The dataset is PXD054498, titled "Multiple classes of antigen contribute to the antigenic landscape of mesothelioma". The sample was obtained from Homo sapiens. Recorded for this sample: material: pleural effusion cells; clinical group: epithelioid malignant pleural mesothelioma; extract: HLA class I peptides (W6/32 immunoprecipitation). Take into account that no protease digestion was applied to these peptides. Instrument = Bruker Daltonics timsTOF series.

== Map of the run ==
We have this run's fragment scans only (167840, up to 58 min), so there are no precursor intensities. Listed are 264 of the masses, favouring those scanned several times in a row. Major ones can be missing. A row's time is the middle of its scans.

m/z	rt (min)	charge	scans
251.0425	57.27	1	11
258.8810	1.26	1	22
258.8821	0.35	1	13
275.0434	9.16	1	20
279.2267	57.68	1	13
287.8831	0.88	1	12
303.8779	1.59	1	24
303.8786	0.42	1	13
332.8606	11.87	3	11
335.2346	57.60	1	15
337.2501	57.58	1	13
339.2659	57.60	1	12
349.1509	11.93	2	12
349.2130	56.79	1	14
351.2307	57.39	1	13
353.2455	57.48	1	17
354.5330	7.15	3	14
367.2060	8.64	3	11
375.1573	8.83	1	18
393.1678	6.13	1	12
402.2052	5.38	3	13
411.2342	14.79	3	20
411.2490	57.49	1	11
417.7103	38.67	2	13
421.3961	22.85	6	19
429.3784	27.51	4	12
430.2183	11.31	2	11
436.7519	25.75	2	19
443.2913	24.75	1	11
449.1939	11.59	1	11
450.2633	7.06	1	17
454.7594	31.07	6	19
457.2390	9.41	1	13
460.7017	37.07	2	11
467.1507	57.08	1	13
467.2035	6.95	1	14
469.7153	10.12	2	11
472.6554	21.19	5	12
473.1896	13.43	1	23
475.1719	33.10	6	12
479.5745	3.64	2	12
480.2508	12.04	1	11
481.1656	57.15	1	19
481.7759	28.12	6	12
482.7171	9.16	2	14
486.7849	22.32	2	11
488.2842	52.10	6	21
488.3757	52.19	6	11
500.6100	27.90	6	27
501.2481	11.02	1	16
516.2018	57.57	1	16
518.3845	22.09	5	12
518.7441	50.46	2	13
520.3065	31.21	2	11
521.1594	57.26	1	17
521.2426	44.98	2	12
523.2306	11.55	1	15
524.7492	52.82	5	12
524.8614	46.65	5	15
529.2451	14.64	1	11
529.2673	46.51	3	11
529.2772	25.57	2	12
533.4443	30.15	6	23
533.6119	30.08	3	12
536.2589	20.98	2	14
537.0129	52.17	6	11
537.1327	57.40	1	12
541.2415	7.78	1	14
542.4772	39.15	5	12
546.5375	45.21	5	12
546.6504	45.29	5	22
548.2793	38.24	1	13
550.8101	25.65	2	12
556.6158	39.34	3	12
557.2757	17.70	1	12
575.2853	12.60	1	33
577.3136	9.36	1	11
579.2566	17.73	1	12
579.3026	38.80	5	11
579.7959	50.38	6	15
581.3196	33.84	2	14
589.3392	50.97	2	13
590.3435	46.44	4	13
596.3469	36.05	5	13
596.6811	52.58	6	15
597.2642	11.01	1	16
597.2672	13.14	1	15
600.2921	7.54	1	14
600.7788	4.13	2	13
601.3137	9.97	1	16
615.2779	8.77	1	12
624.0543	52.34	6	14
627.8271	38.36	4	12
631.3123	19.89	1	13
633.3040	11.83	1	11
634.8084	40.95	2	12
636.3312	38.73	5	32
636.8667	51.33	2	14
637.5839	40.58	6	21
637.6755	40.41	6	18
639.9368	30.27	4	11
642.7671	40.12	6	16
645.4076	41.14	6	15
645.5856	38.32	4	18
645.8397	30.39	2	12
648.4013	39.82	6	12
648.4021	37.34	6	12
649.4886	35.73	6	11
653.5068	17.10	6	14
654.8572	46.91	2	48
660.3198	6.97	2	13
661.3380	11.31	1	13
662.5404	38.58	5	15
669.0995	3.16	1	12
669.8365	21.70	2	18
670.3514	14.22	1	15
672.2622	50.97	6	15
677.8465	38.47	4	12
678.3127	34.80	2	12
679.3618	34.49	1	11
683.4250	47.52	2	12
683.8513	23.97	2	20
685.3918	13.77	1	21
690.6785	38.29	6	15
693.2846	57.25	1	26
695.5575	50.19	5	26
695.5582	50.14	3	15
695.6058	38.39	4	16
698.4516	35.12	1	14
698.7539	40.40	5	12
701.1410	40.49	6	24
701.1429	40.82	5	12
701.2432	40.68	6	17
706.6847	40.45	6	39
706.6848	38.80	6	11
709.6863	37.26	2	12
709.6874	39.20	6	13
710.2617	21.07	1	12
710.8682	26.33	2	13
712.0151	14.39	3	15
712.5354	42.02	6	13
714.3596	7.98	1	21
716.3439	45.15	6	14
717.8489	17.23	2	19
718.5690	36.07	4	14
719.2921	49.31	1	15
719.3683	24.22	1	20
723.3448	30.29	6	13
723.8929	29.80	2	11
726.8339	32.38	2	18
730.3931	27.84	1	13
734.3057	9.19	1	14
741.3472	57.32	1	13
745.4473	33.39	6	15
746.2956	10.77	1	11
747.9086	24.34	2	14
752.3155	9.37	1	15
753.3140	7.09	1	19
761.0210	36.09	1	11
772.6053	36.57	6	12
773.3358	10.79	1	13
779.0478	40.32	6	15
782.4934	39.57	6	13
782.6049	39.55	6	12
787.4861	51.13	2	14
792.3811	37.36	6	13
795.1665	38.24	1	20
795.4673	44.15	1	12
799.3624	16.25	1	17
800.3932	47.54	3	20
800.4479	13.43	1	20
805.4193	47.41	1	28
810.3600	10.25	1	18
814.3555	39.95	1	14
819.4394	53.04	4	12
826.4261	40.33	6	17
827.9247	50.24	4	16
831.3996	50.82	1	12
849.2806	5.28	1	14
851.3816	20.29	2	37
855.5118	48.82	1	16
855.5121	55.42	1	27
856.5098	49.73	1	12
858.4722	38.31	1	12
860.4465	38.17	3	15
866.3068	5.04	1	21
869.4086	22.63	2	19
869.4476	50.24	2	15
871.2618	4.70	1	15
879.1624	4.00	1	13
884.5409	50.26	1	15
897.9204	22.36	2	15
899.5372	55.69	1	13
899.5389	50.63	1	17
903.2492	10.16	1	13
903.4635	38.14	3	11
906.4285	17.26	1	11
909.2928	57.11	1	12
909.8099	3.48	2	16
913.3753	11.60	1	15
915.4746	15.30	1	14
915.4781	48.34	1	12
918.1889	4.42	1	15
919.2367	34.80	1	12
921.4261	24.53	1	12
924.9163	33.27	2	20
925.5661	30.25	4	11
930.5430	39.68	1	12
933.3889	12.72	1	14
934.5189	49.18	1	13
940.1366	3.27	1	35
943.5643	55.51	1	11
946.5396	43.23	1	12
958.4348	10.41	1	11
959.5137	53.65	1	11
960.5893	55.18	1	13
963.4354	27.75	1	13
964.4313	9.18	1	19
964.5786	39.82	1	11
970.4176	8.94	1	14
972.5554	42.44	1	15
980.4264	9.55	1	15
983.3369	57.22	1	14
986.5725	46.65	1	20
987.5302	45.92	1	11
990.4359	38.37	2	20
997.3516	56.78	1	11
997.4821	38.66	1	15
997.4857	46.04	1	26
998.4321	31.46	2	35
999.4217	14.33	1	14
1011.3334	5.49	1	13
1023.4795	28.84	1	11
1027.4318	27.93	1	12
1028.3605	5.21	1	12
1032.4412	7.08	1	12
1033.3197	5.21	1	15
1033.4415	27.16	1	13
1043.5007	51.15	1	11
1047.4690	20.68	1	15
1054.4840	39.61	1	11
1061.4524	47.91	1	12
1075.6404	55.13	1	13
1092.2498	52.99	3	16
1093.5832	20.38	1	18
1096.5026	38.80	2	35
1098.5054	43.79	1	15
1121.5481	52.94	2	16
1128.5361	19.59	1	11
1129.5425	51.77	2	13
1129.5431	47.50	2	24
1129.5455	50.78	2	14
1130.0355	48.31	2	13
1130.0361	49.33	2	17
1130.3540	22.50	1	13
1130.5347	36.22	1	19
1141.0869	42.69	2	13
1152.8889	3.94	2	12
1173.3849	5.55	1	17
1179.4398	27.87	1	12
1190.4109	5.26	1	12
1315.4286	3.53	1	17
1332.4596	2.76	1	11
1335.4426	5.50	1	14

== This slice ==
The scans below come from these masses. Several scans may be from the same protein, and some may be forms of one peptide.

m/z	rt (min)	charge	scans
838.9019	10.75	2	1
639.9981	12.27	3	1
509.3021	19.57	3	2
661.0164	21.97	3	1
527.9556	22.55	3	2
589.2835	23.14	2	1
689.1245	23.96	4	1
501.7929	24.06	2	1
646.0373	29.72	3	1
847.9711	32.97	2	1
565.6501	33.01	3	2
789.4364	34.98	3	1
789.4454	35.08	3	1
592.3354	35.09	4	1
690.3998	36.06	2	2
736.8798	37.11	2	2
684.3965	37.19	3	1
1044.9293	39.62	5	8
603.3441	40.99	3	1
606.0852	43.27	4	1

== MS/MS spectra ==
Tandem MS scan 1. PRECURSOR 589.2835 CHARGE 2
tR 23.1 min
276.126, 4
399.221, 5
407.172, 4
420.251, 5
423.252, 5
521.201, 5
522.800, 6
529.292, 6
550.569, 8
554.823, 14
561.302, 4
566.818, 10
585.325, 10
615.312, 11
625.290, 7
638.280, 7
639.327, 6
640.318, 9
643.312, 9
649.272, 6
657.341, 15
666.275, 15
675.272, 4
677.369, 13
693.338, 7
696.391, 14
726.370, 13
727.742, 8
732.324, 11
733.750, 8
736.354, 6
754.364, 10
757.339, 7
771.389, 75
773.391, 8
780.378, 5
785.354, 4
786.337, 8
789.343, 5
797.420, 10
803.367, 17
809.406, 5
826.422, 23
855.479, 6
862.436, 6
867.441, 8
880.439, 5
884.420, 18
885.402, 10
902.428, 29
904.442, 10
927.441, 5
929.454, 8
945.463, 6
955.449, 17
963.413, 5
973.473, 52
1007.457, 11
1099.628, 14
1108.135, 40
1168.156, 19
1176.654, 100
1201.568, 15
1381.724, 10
Peak identities: y2 +AW = 276.126, y3 +M = 407.172, y4 +N = 521.201, y5 +Q = 649.272, y8 +KET = 1007.457, b5 = 529.292, b6 +Q = 657.341, b7 +N = 771.389, b8 +M = 902.428, b9 +A = 973.473, y6-H2O = 732.324, b6-H2O = 639.327, b6-NH3 = 640.318, b7-NH3 = 754.364, b8-H2O = 884.420, b8-NH3 = 885.402, b9-H2O = 955.449, a9 = 945.463
Proposed peptide: GLKETQNMAW
Assignment confidence: 0.99
From: Mitochondrial import inner membrane translocase subunit Tim23B (TIMM23B, Q5SRD1) (or a close relative)

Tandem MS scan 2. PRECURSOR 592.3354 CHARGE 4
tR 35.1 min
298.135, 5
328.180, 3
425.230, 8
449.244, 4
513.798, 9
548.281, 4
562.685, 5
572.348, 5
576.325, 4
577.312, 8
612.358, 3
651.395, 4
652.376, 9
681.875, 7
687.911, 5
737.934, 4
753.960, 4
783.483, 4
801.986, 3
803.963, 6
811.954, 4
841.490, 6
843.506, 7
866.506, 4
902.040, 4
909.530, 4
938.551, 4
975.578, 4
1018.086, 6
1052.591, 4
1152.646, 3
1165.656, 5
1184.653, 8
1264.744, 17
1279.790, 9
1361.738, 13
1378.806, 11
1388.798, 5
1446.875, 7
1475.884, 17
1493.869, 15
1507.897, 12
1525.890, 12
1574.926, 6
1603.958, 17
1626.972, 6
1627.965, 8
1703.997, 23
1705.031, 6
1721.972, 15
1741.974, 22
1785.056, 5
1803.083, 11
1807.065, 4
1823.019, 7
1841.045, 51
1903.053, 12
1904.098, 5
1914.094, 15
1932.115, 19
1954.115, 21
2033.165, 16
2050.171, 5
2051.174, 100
Peak identities: y5 = 577.312, y11^2 = 651.395, y12 +S = 1388.798, y13 +H = 1525.890, y14 +T = 1626.972, y15 +D = 1741.974, y16 +V = 1841.045, y17 +L = 1954.115, y18 +P = 2051.174, y13-H2O = 1507.897, y16-H2O = 1823.019, y18-H2O = 2033.165, b3-H2O = 298.135, int. LVD = 328.180, int. PLVD = 425.230, y14+i = 1627.965
Proposed peptide: DSLPLVDTHSKRTLLIKTVET
Assignment confidence: 0.90
From: Vimentin (VIM, P08670)

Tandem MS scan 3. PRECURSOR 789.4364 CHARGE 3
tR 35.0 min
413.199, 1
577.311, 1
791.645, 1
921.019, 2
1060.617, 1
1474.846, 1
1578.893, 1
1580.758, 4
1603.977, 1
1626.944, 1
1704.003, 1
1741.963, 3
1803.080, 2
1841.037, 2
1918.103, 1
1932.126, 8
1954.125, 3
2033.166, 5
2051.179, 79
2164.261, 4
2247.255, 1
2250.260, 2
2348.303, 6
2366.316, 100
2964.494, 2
Same neutral mass as scan 2, at another charge and at about the same time. Shared peaks include that scan's y5, y14, y15, y16, y17 and y18.
Peak identities: y5 = 577.311, y14 = 1626.944, y15 +D = 1741.963, y16 +V = 1841.037, y16^2 = 921.019, y17 +L = 1954.125, y18 +P = 2051.179, y19 +L = 2164.261, b4 = 413.199, b17 = 1918.103, b20 +TVE = 2247.255, y18-H2O = 2033.166, parent = 2366.316
Proposed peptide: DSLPLVDTHSKRTLLIKTVET
Assignment confidence: 0.90
From: Vimentin (VIM, P08670)

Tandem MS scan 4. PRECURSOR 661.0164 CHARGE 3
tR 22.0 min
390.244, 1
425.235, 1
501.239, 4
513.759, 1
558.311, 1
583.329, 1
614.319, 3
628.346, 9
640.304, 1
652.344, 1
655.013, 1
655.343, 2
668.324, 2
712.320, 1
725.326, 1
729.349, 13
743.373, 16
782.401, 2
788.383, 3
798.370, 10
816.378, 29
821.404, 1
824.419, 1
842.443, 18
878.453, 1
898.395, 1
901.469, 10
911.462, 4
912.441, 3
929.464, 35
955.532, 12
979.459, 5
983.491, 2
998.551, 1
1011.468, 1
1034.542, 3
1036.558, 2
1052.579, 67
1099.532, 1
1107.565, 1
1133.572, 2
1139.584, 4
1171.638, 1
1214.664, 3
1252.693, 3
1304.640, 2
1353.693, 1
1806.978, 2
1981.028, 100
Peak identities: y3 +SKR = 390.244, y5 +TH = 628.346, y6 +D = 743.373, y7 +V = 842.443, y8 +L = 955.532, y9 +P = 1052.579, y10^2 +L = 583.329, y11 +S = 1252.693, b4 = 501.239, b5 +L = 614.319, b6 +D = 729.349, b7 +S = 816.378, b8 +L = 929.464, b9^2 +P = 513.759, b10 +L = 1139.584, b12 +VD = 1353.693, b6-NH3 = 712.320, b7-H2O = 798.370, b8-H2O = 911.462, b8-NH3 = 912.441, a7 = 788.383, a8 = 901.469, parent-H2O^3 = 655.013, parent-NH3^3 = 655.343, parent = 1981.028, int. PLVD = 425.235
Proposed peptide: RETNLDSLPLVDTHSKR
Assignment confidence: 0.99
From: Vimentin (VIM, P08670)

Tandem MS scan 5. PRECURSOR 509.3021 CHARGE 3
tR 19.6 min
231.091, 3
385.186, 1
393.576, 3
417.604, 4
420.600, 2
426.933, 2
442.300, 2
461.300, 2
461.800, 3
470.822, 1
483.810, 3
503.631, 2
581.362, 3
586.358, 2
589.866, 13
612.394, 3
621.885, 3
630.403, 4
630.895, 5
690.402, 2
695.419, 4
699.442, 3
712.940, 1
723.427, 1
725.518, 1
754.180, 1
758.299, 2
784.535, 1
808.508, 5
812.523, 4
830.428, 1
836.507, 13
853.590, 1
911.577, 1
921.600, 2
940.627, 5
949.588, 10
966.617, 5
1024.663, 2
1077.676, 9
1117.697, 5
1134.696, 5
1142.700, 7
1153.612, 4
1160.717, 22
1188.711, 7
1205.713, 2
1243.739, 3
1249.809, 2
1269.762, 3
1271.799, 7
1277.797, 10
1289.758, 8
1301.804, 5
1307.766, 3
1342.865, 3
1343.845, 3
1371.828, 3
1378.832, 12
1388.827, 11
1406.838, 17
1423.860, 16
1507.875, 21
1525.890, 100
Peak identities: y6 = 690.402, y11 = 1301.804, y12 +S = 1388.827, b6 = 723.427, b7 +L = 836.507, b8 +I = 949.588, b9 +K = 1077.676, b10^2 +T = 589.866, b11 +V = 1277.797, b12 +E = 1406.838, y2-H2O = 231.091, y12-NH3 = 1371.828, b10-H2O = 1160.717, b10-NH3^2 = 581.362, b11-H2O^2 = 630.403, b11-NH3^2 = 630.895, b12-NH3^2 = 695.419, a7 = 808.508, a8 = 921.600, a11 = 1249.809, a12 = 1378.832, parent-NH3^3 = 503.631, parent = 1525.890, int. IKTV = 442.300
Proposed peptide: HSKRTLLIKTVET
Assignment confidence: 0.99
From: Vimentin (VIM, P08670)

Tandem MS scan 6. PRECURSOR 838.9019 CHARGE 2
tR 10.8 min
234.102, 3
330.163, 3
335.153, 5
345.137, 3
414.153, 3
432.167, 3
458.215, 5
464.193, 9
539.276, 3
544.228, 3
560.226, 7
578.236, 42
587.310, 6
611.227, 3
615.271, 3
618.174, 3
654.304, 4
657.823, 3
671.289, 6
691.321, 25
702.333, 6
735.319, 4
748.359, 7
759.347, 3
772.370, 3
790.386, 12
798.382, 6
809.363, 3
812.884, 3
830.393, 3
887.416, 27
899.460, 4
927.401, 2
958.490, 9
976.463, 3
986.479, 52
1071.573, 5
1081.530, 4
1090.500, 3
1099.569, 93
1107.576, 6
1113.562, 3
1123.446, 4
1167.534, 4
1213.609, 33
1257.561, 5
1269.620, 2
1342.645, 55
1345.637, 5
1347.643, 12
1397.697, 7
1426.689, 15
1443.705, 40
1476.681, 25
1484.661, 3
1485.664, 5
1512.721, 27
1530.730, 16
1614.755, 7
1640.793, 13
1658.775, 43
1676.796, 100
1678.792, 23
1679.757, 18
Peak identities: y2 +SQ = 234.102, y3 +T = 335.153, y4 +E = 464.193, y5 +N = 578.236, y6 +I = 691.321, y7 +V = 790.386, y10 +DGQ = 1090.500, y12 +TR = 1347.643, y13 +E = 1476.681, b3 +TVE = 330.163, b5 +TR = 587.310, b6 +D = 702.333, b7 +G = 759.347, b8 +Q = 887.416, b9 +V = 986.479, b10 +I = 1099.569, b11 +N = 1213.609, b12 +E = 1342.645, b13 +T = 1443.705, b14 +S = 1530.730, y5-H2O = 560.226, y7-H2O = 772.370, b13-NH3 = 1426.689, b14-H2O = 1512.721, a9 = 958.490, a10 = 1071.573, parent-NH3^2 = 830.393, parent = 1676.796, int. NET = 345.137, int. NETS = 432.167, int. INET = 458.215
Proposed peptide: TVETRDGQVINETSQ
Assignment confidence: 0.99
From: Vimentin (VIM, P08670)

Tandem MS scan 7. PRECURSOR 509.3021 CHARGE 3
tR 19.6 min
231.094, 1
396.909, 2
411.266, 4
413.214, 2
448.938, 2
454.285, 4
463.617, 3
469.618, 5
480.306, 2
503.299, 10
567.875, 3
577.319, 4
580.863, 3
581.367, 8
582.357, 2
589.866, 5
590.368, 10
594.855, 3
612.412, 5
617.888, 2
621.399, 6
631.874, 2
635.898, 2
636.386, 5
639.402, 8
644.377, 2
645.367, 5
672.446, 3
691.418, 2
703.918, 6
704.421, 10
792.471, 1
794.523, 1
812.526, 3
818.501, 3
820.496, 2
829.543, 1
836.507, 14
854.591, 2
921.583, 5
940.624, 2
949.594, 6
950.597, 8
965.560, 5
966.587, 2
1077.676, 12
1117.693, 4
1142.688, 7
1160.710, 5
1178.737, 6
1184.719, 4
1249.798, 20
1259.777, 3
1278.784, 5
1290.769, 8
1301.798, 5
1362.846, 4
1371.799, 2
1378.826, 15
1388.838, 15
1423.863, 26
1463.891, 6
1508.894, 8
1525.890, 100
Same precursor as scan 5 and at about the same time. Recurring here: scan 5's b7, b8, b9, b10^2, y11 and y12.
Peak identities: y5 = 577.319, y11 = 1301.798, y12 +S = 1388.838, y12^3 = 463.617, b7 = 836.507, b8 +I = 949.594, b9 +K = 1077.676, b10 +T = 1178.737, b10^2 = 589.866, b11^2 +V = 639.402, b12^2 +E = 703.918, y2-H2O = 231.094, y12-NH3 = 1371.799, b7-H2O = 818.501, b10-H2O = 1160.710, b10-H2O^2 = 580.863, b10-NH3^2 = 581.367, b11-H2O = 1259.777, a8 = 921.583, parent-H2O^3 = 503.299, parent = 1525.890
Proposed peptide: HSKRTLLIKTVET
Assignment confidence: 0.99
From: Vimentin (VIM, P08670)

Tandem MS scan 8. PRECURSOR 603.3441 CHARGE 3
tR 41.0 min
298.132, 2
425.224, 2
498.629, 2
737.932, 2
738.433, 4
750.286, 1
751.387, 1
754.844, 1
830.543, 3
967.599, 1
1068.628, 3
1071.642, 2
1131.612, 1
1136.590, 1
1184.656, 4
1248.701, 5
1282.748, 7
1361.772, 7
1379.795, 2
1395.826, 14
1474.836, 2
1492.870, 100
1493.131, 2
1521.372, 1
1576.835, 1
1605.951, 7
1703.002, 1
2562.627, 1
Compared with scan 3, the neutral mass is about 558.28 Da lighter. Shifted by that mass: that scan's y16 to 1282.748 (y11 here), y17 to 1395.826 (y12 here), y18 to 1492.870 (y13 here), y19 to 1605.951 (y14 here).
Peak identities: y7 = 830.543, y8 +H = 967.599, y9 +T = 1068.628, y11 +VD = 1282.748, y12 +L = 1395.826, y13 +P = 1492.870, y14 +L = 1605.951, y13-H2O = 1474.836, y13-H2O^2 = 737.932, y13-NH3^2 = 738.433, b3-H2O = 298.132
Proposed peptide: DSLPLVDTHSKRTLLI
Assignment confidence: 0.90
From: Vimentin (VIM, P08670)

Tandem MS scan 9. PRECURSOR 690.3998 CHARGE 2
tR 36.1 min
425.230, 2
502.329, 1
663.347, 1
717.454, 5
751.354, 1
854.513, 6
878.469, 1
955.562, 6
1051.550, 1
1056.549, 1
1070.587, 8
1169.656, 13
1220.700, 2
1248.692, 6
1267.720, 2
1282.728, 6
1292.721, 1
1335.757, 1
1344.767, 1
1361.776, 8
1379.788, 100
Peak identities: y4 = 502.329, y6 +SK = 717.454, y7 +H = 854.513, y8 +T = 955.562, y9 +D = 1070.587, y10 +V = 1169.656, y11 +L = 1282.728, b4 = 425.230, b6 +TH = 663.347, b8 +SK = 878.469, b11 +RTL = 1248.692, a11 = 1220.700, parent = 1379.788
Proposed peptide: PLVDTHSKRTLL
Assignment confidence: 0.99
From: Vimentin (VIM, P08670)

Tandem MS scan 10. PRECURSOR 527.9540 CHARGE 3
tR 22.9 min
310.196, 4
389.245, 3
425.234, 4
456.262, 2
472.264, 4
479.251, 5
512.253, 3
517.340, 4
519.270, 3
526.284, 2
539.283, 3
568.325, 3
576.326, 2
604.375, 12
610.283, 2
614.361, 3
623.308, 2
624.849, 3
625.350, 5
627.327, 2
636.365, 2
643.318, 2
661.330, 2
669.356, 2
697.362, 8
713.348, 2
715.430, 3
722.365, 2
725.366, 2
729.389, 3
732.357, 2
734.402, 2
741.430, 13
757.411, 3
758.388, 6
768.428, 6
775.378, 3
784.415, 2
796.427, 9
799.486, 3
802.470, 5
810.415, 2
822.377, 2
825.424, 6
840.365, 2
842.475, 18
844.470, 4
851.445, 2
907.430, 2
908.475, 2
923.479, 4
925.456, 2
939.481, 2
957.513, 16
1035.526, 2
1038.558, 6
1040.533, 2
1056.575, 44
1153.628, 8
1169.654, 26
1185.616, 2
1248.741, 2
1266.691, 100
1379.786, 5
Compared with scan 8, this peptide measures about 226.17 Da lighter. Shifted by that mass: scan 8's y7 to 604.375 (y5 here), y8 to 741.430 (y6 here), y9 to 842.475 (y7 here), y11 to 1056.575 (y9 here), y12 to 1169.654 (y10 here).
Peak identities: y3 +RTL = 389.245, y4 +K = 517.340, y5 +S = 604.375, y6 +H = 741.430, y7 +T = 842.475, y8 +D = 957.513, y8^2 = 479.251, y9 +V = 1056.575, y10 +L = 1169.654, y11 +P = 1266.691, y12 +L = 1379.786, b5 = 526.284, b6 +V = 625.350, y8-H2O = 939.481, y9-H2O = 1038.558, y10-H2O^2 = 576.326, y11-H2O^2 = 624.849, b7-H2O = 722.365, int. PLVD = 425.234
Proposed peptide: DSLPLVDTHSKRTL
Assignment confidence: 0.99
From: Vimentin (VIM, P08670)

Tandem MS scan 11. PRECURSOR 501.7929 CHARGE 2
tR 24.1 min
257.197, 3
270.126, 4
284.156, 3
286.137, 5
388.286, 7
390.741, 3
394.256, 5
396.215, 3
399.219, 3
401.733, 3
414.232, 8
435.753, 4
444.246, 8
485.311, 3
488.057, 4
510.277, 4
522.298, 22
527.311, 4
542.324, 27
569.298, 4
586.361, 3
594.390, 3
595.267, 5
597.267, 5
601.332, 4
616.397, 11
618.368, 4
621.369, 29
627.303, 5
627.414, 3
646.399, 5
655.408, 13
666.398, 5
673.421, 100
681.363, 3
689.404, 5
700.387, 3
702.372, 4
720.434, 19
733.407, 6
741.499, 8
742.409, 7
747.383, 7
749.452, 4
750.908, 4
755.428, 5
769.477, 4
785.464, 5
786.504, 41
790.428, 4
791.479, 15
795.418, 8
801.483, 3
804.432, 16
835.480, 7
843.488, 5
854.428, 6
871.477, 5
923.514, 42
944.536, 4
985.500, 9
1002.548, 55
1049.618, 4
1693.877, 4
Peak identities: y3 +KKL = 388.286, y5 +DL = 616.397, y6 +G = 673.421, y7 +I = 786.504, b8 = 871.477, y6-H2O = 655.408, y7-NH3 = 769.477, y8-NH3^2 = 435.753, b6-H2O = 597.267, a8 = 843.488, int. IGD = 286.137, int. IGDL = 399.219, int. GDLK = 414.232, int. DLKK = 485.311
Proposed peptide: DTIGDLKKL
Assignment confidence: 0.90
From: Ubiquitin-like protein 5 (UBL5, Q9BZL1)

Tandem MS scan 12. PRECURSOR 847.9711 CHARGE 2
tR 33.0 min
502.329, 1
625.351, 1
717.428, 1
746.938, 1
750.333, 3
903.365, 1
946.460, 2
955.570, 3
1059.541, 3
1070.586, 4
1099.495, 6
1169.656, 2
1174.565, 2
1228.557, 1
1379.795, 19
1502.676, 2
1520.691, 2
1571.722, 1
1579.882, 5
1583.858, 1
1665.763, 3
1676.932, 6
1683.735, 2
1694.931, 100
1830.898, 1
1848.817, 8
Relative to scan 10, this peptide measures about 113.09 Da heavier. Shared peaks include scan 10's b6. Moved by the same mass: scan 10's y3 to 502.329 (y4 here), y7 to 955.570 (y8 here), y8 to 1070.586 (y9 here), y9 to 1169.656 (y10 here), y11 to 1379.795 (y12 here).
Peak identities: y4 = 502.329, y8 = 955.570, y9 +D = 1070.586, y10 +V = 1169.656, y12 +PL = 1379.795, y13^2 +L = 746.938, y14 +S = 1579.882, b6 = 625.351, parent = 1694.931
Proposed peptide: DSLPLVDTHSKRTLL
Assignment confidence: 0.99
From: Vimentin (VIM, P08670)

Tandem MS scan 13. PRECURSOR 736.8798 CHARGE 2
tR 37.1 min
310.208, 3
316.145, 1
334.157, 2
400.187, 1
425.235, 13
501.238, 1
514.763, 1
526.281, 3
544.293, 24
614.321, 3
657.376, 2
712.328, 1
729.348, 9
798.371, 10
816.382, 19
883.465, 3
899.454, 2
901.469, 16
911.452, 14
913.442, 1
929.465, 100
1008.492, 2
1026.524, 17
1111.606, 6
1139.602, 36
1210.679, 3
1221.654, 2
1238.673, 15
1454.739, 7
Against scan 4, this peptide measures about 508.28 Da lighter. Recurring here: that scan's b4, b5, b6, b7, b8 and b10. Shifted by that mass: scan 4's y7 to 334.157 (y3 here), y9 to 544.293 (y5 here).
Peak identities: y3 +VDT = 334.157, y5 +PL = 544.293, y6 +L = 657.376, b4 = 501.238, b5 +L = 614.321, b6 +D = 729.348, b7 +S = 816.382, b8 +L = 929.465, b9 +P = 1026.524, b10 +L = 1139.602, b11 +V = 1238.673, y3-H2O = 316.145, y5-H2O = 526.281, b6-NH3 = 712.328, b7-H2O = 798.371, b7-NH3^2 = 400.187, b8-H2O = 911.452, b9-H2O = 1008.492, b11-NH3 = 1221.654, a8 = 901.469, a10 = 1111.606, a11 = 1210.679, int. PLV = 310.208, int. PLVD = 425.235
Proposed peptide: RETNLDSLPLVDT
Assignment confidence: 0.99
From: Vimentin (VIM, P08670)

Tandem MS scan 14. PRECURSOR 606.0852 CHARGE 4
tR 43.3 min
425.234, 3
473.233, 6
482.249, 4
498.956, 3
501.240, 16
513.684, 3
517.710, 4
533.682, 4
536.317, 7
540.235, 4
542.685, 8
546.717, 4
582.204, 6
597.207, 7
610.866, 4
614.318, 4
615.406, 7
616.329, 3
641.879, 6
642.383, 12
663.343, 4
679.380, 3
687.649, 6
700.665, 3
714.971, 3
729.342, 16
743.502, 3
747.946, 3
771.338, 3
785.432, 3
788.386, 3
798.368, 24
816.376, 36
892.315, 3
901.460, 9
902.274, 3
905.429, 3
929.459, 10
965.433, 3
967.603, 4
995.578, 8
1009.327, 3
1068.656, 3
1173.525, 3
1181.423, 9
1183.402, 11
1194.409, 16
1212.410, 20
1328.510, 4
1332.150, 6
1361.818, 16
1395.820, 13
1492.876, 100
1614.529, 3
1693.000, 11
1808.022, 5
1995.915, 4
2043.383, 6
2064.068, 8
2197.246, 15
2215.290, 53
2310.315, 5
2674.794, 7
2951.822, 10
Compared with scan 4, this peptide measures about 440.28 Da heavier. Shared peaks include scan 4's b4, b5, b6, b7 and b8. Shifted by that mass: scan 4's y8 to 1395.820 (y12 here), y9 to 1492.876 (y13 here), y11 to 1693.000 (y15 here).
Peak identities: y5 = 615.406, y6 +K = 743.502, y8 +HS = 967.603, y9 +T = 1068.656, y11^2 +VD = 641.879, y12 +L = 1395.820, y13 +P = 1492.876, y15 +SL = 1693.000, y16 +D = 1808.022, b4 = 501.240, b5 +L = 614.318, b6 +D = 729.342, b7 +S = 816.376, b8 +L = 929.459, b18 = 2064.068, b7-H2O = 798.368, a7 = 788.386, a8 = 901.460, int. PLVD = 425.234, int. PLVDTH = 663.343
Proposed peptide: RETNLDSLPLVDTHSKRTLLI
Assignment confidence: 0.99
From: Vimentin (VIM, P08670)

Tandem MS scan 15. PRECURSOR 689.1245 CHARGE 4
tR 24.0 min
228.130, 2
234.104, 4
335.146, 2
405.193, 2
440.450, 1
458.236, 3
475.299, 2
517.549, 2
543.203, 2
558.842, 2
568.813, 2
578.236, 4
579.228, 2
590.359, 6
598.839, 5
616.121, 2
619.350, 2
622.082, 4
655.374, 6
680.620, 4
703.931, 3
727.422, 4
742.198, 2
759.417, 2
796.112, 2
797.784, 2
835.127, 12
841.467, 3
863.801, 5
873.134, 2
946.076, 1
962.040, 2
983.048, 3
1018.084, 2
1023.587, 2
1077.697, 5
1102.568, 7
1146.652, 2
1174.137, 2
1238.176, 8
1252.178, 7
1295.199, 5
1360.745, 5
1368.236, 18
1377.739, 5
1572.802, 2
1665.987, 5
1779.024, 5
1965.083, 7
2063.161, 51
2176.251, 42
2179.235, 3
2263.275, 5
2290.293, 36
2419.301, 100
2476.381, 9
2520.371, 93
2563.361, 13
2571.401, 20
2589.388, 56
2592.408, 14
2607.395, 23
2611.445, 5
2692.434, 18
Against scan 6, the neutral mass is about 1076.68 Da heavier. Recurring here: that scan's y2, y3 and y5. Shifted by that mass: that scan's b6 to 1779.024 (b15 here), b9 to 2063.161 (b18 here), b10 to 2176.251 (b19 here), b11 to 2290.293 (b20 here), b12 to 2419.301 (b21 here).
Peak identities: y2 +SQ = 234.104, y3 +T = 335.146, y5 +NE = 578.236, b8^2 = 475.299, b9 +K = 1077.697, b12^2 +TVE = 703.931, b15 +TRD = 1779.024, b17^3 +GQ = 655.374, b18 +V = 2063.161, b19 +I = 2176.251, b20 +N = 2290.293, b21 +E = 2419.301, b22 +T = 2520.371, b23 +S = 2607.395, b18-NH3^2 = 1023.587, b22-NH3^2 = 1252.178, b23-H2O = 2589.388, b23-H2O^2 = 1295.199, int. QV = 228.130
Proposed peptide: HSKRTLLIKTVETRDGQVINETSQ
Assignment confidence: 0.90
From: Vimentin (VIM, P08670)

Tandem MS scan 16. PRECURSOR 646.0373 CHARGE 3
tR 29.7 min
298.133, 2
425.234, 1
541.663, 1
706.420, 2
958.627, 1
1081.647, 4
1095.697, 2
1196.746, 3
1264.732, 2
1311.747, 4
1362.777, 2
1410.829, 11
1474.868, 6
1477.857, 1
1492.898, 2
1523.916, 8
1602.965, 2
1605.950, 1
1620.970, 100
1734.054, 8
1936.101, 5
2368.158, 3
Against scan 8, the neutral mass is about 128.08 Da heavier. Shifted by that mass: scan 8's y7 to 958.627 (y8 here), y8 to 1095.697 (y9 here), y11 to 1410.829 (y12 here), y12 to 1523.916 (y13 here), y13 to 1620.970 (y14 here).
Peak identities: y8 = 958.627, y9 +H = 1095.697, y10 +T = 1196.746, y11 +D = 1311.747, y12 +V = 1410.829, y13 +L = 1523.916, y14 +P = 1620.970, y15 +L = 1734.054, y14-H2O = 1602.965, b3-H2O = 298.133, parent = 1936.101, int. PLVD = 425.234
Proposed peptide: DSLPLVDTHSKRTLLIK
Assignment confidence: 0.99
From: Vimentin (VIM, P08670)

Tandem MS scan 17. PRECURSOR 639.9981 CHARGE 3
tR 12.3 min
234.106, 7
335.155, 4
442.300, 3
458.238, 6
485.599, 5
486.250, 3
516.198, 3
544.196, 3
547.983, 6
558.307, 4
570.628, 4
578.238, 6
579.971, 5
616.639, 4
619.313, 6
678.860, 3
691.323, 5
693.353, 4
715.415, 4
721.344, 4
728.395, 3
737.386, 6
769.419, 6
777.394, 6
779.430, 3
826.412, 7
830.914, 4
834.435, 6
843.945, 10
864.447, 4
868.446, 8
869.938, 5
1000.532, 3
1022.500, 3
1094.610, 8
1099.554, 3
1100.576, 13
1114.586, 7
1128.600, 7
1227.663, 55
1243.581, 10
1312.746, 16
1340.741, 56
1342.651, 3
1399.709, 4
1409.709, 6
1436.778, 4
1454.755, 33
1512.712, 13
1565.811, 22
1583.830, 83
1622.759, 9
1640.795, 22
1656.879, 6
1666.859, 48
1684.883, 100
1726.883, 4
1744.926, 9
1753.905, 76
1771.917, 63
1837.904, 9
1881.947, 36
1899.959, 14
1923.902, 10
Relative to scan 6, this peptide measures about 241.18 Da heavier. Recurring here: scan 6's y2, y3, y5 and y6. Moved by the same mass: that scan's b7 to 1000.532 (b9 here), b8 to 1128.600 (b10 here), b9 to 1227.663 (b11 here), b10 to 1340.741 (b12 here), b12 to 1583.830 (b14 here).
Peak identities: y2 +SQ = 234.106, y3 +T = 335.155, y5 +NE = 578.238, y6 +I = 691.323, b4 = 442.300, b9 = 1000.532, b10 +Q = 1128.600, b11 +V = 1227.663, b12 +I = 1340.741, b14 +NE = 1583.830, b15 +T = 1684.883, b16 +S = 1771.917, b13-H2O = 1436.778, b14-H2O = 1565.811, b15-H2O = 1666.859, b15-NH3^2 = 834.435, b16-H2O = 1753.905, a12 = 1312.746, a15 = 1656.879
Proposed peptide: IKTVETRDGQVINETSQ
Assignment confidence: 0.99
From: Vimentin (VIM, P08670)

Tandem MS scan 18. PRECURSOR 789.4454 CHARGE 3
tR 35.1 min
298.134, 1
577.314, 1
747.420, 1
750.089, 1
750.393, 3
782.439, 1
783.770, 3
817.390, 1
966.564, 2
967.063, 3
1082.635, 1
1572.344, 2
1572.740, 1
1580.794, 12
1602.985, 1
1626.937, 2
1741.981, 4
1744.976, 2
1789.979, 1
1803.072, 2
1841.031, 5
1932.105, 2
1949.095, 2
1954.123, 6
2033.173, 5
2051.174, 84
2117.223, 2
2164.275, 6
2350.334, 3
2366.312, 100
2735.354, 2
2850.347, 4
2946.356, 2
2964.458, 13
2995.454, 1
The same neutral mass as scan 2, in a different charge state and at about the same time. The peaks in common include scan 2's y5, y14, y15, y16, y17 and y18.
Peak identities: y5 = 577.314, y14 = 1626.937, y15 +D = 1741.981, y16 +V = 1841.031, y17 +L = 1954.123, y18 +P = 2051.174, y19 +L = 2164.275, y19^2 = 1082.635, b14^2 = 782.439, b16 +LI = 1789.979, y18-H2O = 2033.173, b3-H2O = 298.134, parent-NH3^3 = 783.770, parent = 2366.312
Proposed peptide: DSLPLVDTHSKRTLLIKTVET
Assignment confidence: 0.90
From: Vimentin (VIM, P08670)

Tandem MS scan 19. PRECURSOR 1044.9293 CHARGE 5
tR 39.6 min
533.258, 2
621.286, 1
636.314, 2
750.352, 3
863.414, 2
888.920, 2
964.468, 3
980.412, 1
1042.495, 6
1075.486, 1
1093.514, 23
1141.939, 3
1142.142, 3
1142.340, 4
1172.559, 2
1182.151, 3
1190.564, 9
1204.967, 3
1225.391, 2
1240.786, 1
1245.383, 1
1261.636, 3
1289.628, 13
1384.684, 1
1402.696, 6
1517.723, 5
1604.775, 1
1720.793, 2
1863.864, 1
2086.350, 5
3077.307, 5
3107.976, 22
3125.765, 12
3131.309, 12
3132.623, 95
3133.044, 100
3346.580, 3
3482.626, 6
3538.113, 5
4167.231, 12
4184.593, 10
Peak identities: no assignments
Proposed peptide: unknown

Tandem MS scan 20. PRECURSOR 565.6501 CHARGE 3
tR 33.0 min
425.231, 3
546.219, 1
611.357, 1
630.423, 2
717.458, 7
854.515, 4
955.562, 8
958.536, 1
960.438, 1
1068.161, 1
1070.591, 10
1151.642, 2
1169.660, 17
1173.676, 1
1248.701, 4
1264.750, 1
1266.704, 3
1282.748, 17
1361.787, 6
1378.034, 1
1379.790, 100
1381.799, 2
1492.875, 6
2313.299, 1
Same neutral mass as scan 12, at another charge and at about the same time. The peaks in common include scan 12's y8, y9, y10 and y12.
Peak identities: y5 = 630.423, y6 +S = 717.458, y7 +H = 854.515, y8 +T = 955.562, y9 +D = 1070.591, y10 +V = 1169.660, y11 +L = 1282.748, y12 +P = 1379.790, y13 +L = 1492.875, y10-H2O = 1151.642, y12-H2O = 1361.787, int. PLVD = 425.231
Proposed peptide: DSLPLVDTHSKRTLL
Assignment confidence: 0.99
From: Vimentin (VIM, P08670)

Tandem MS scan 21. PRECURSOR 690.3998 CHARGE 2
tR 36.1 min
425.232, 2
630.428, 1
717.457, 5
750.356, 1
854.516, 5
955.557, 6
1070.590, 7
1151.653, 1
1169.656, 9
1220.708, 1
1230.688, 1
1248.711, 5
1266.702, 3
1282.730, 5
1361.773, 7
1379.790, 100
The same precursor as scan 9 and at about the same time. The peaks in common include scan 9's b4, b11, y6, y7, y8, y9, y10 and y11.
Peak identities: y5 = 630.428, y6 +S = 717.457, y7 +H = 854.516, y8 +T = 955.557, y9 +D = 1070.590, y10 +V = 1169.656, y11 +L = 1282.730, b4 = 425.232, b7 +THS = 750.356, b11 = 1248.711, y10-H2O = 1151.653, b11-H2O = 1230.688, a11 = 1220.708, parent = 1379.790
Proposed peptide: PLVDTHSKRTLL
Assignment confidence: 0.99
From: Vimentin (VIM, P08670)

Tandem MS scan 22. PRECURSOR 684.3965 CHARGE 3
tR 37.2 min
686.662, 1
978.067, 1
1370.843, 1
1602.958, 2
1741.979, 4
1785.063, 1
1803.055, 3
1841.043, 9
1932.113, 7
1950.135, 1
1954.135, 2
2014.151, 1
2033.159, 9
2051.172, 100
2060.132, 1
Relative to scan 3, the neutral mass is about 315.12 Da lighter. Shared peaks include scan 3's y15, y16 and y17. Shifted by that mass: that scan's b17 to 1602.958 (b14 here), b20 to 1932.113 (b17 here).
Peak identities: y15 = 1741.979, y16 +V = 1841.043, y17 +L = 1954.135, b14 = 1602.958, b16 +TV = 1803.055, b17 +E = 1932.113, y12-H2O = 1370.843, b16-H2O = 1785.063, parent = 2051.172
Proposed peptide: PLVDTHSKRTLLIKTVET
Assignment confidence: 0.90
From: Vimentin (VIM, P08670)

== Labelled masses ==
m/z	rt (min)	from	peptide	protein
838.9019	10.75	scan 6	TVETRDGQVINETSQ	VIM
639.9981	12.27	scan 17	IKTVETRDGQVINETSQ	VIM
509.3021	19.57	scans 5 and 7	HSKRTLLIKTVET	VIM
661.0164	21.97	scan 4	RETNLDSLPLVDTHSKR	VIM
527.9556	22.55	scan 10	DSLPLVDTHSKRTL	VIM
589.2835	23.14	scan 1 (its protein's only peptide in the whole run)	GLKETQNMAW	TIMM23B (or a close relative) (rests on one peptide)
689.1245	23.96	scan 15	HSKRTLLIKTVETRDGQVINETSQ	VIM
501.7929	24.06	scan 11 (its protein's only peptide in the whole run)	DTIGDLKKL	UBL5 (rests on one peptide)
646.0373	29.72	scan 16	DSLPLVDTHSKRTLLIK	VIM
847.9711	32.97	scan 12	DSLPLVDTHSKRTLL	VIM
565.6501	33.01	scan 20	DSLPLVDTHSKRTLL	VIM
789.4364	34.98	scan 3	DSLPLVDTHSKRTLLIKTVET	VIM
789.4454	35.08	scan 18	DSLPLVDTHSKRTLLIKTVET	VIM
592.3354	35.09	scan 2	DSLPLVDTHSKRTLLIKTVET	VIM
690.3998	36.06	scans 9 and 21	PLVDTHSKRTLL	VIM
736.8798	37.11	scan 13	RETNLDSLPLVDT	VIM
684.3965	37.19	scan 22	PLVDTHSKRTLLIKTVET	VIM
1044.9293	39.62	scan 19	not assigned	-
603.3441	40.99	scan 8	DSLPLVDTHSKRTLLI	VIM
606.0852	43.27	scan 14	RETNLDSLPLVDTHSKRTLLI	VIM

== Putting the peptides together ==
- Scans 2, 3, 4, 5, 6, 7, 8, 9, 10, 12, 13, 14, 15, 16, 17, 18, 20, 21 and 22: 14 peptides of Vimentin (VIM, P08670). These scans cover residues 424-460 of its 466 residues.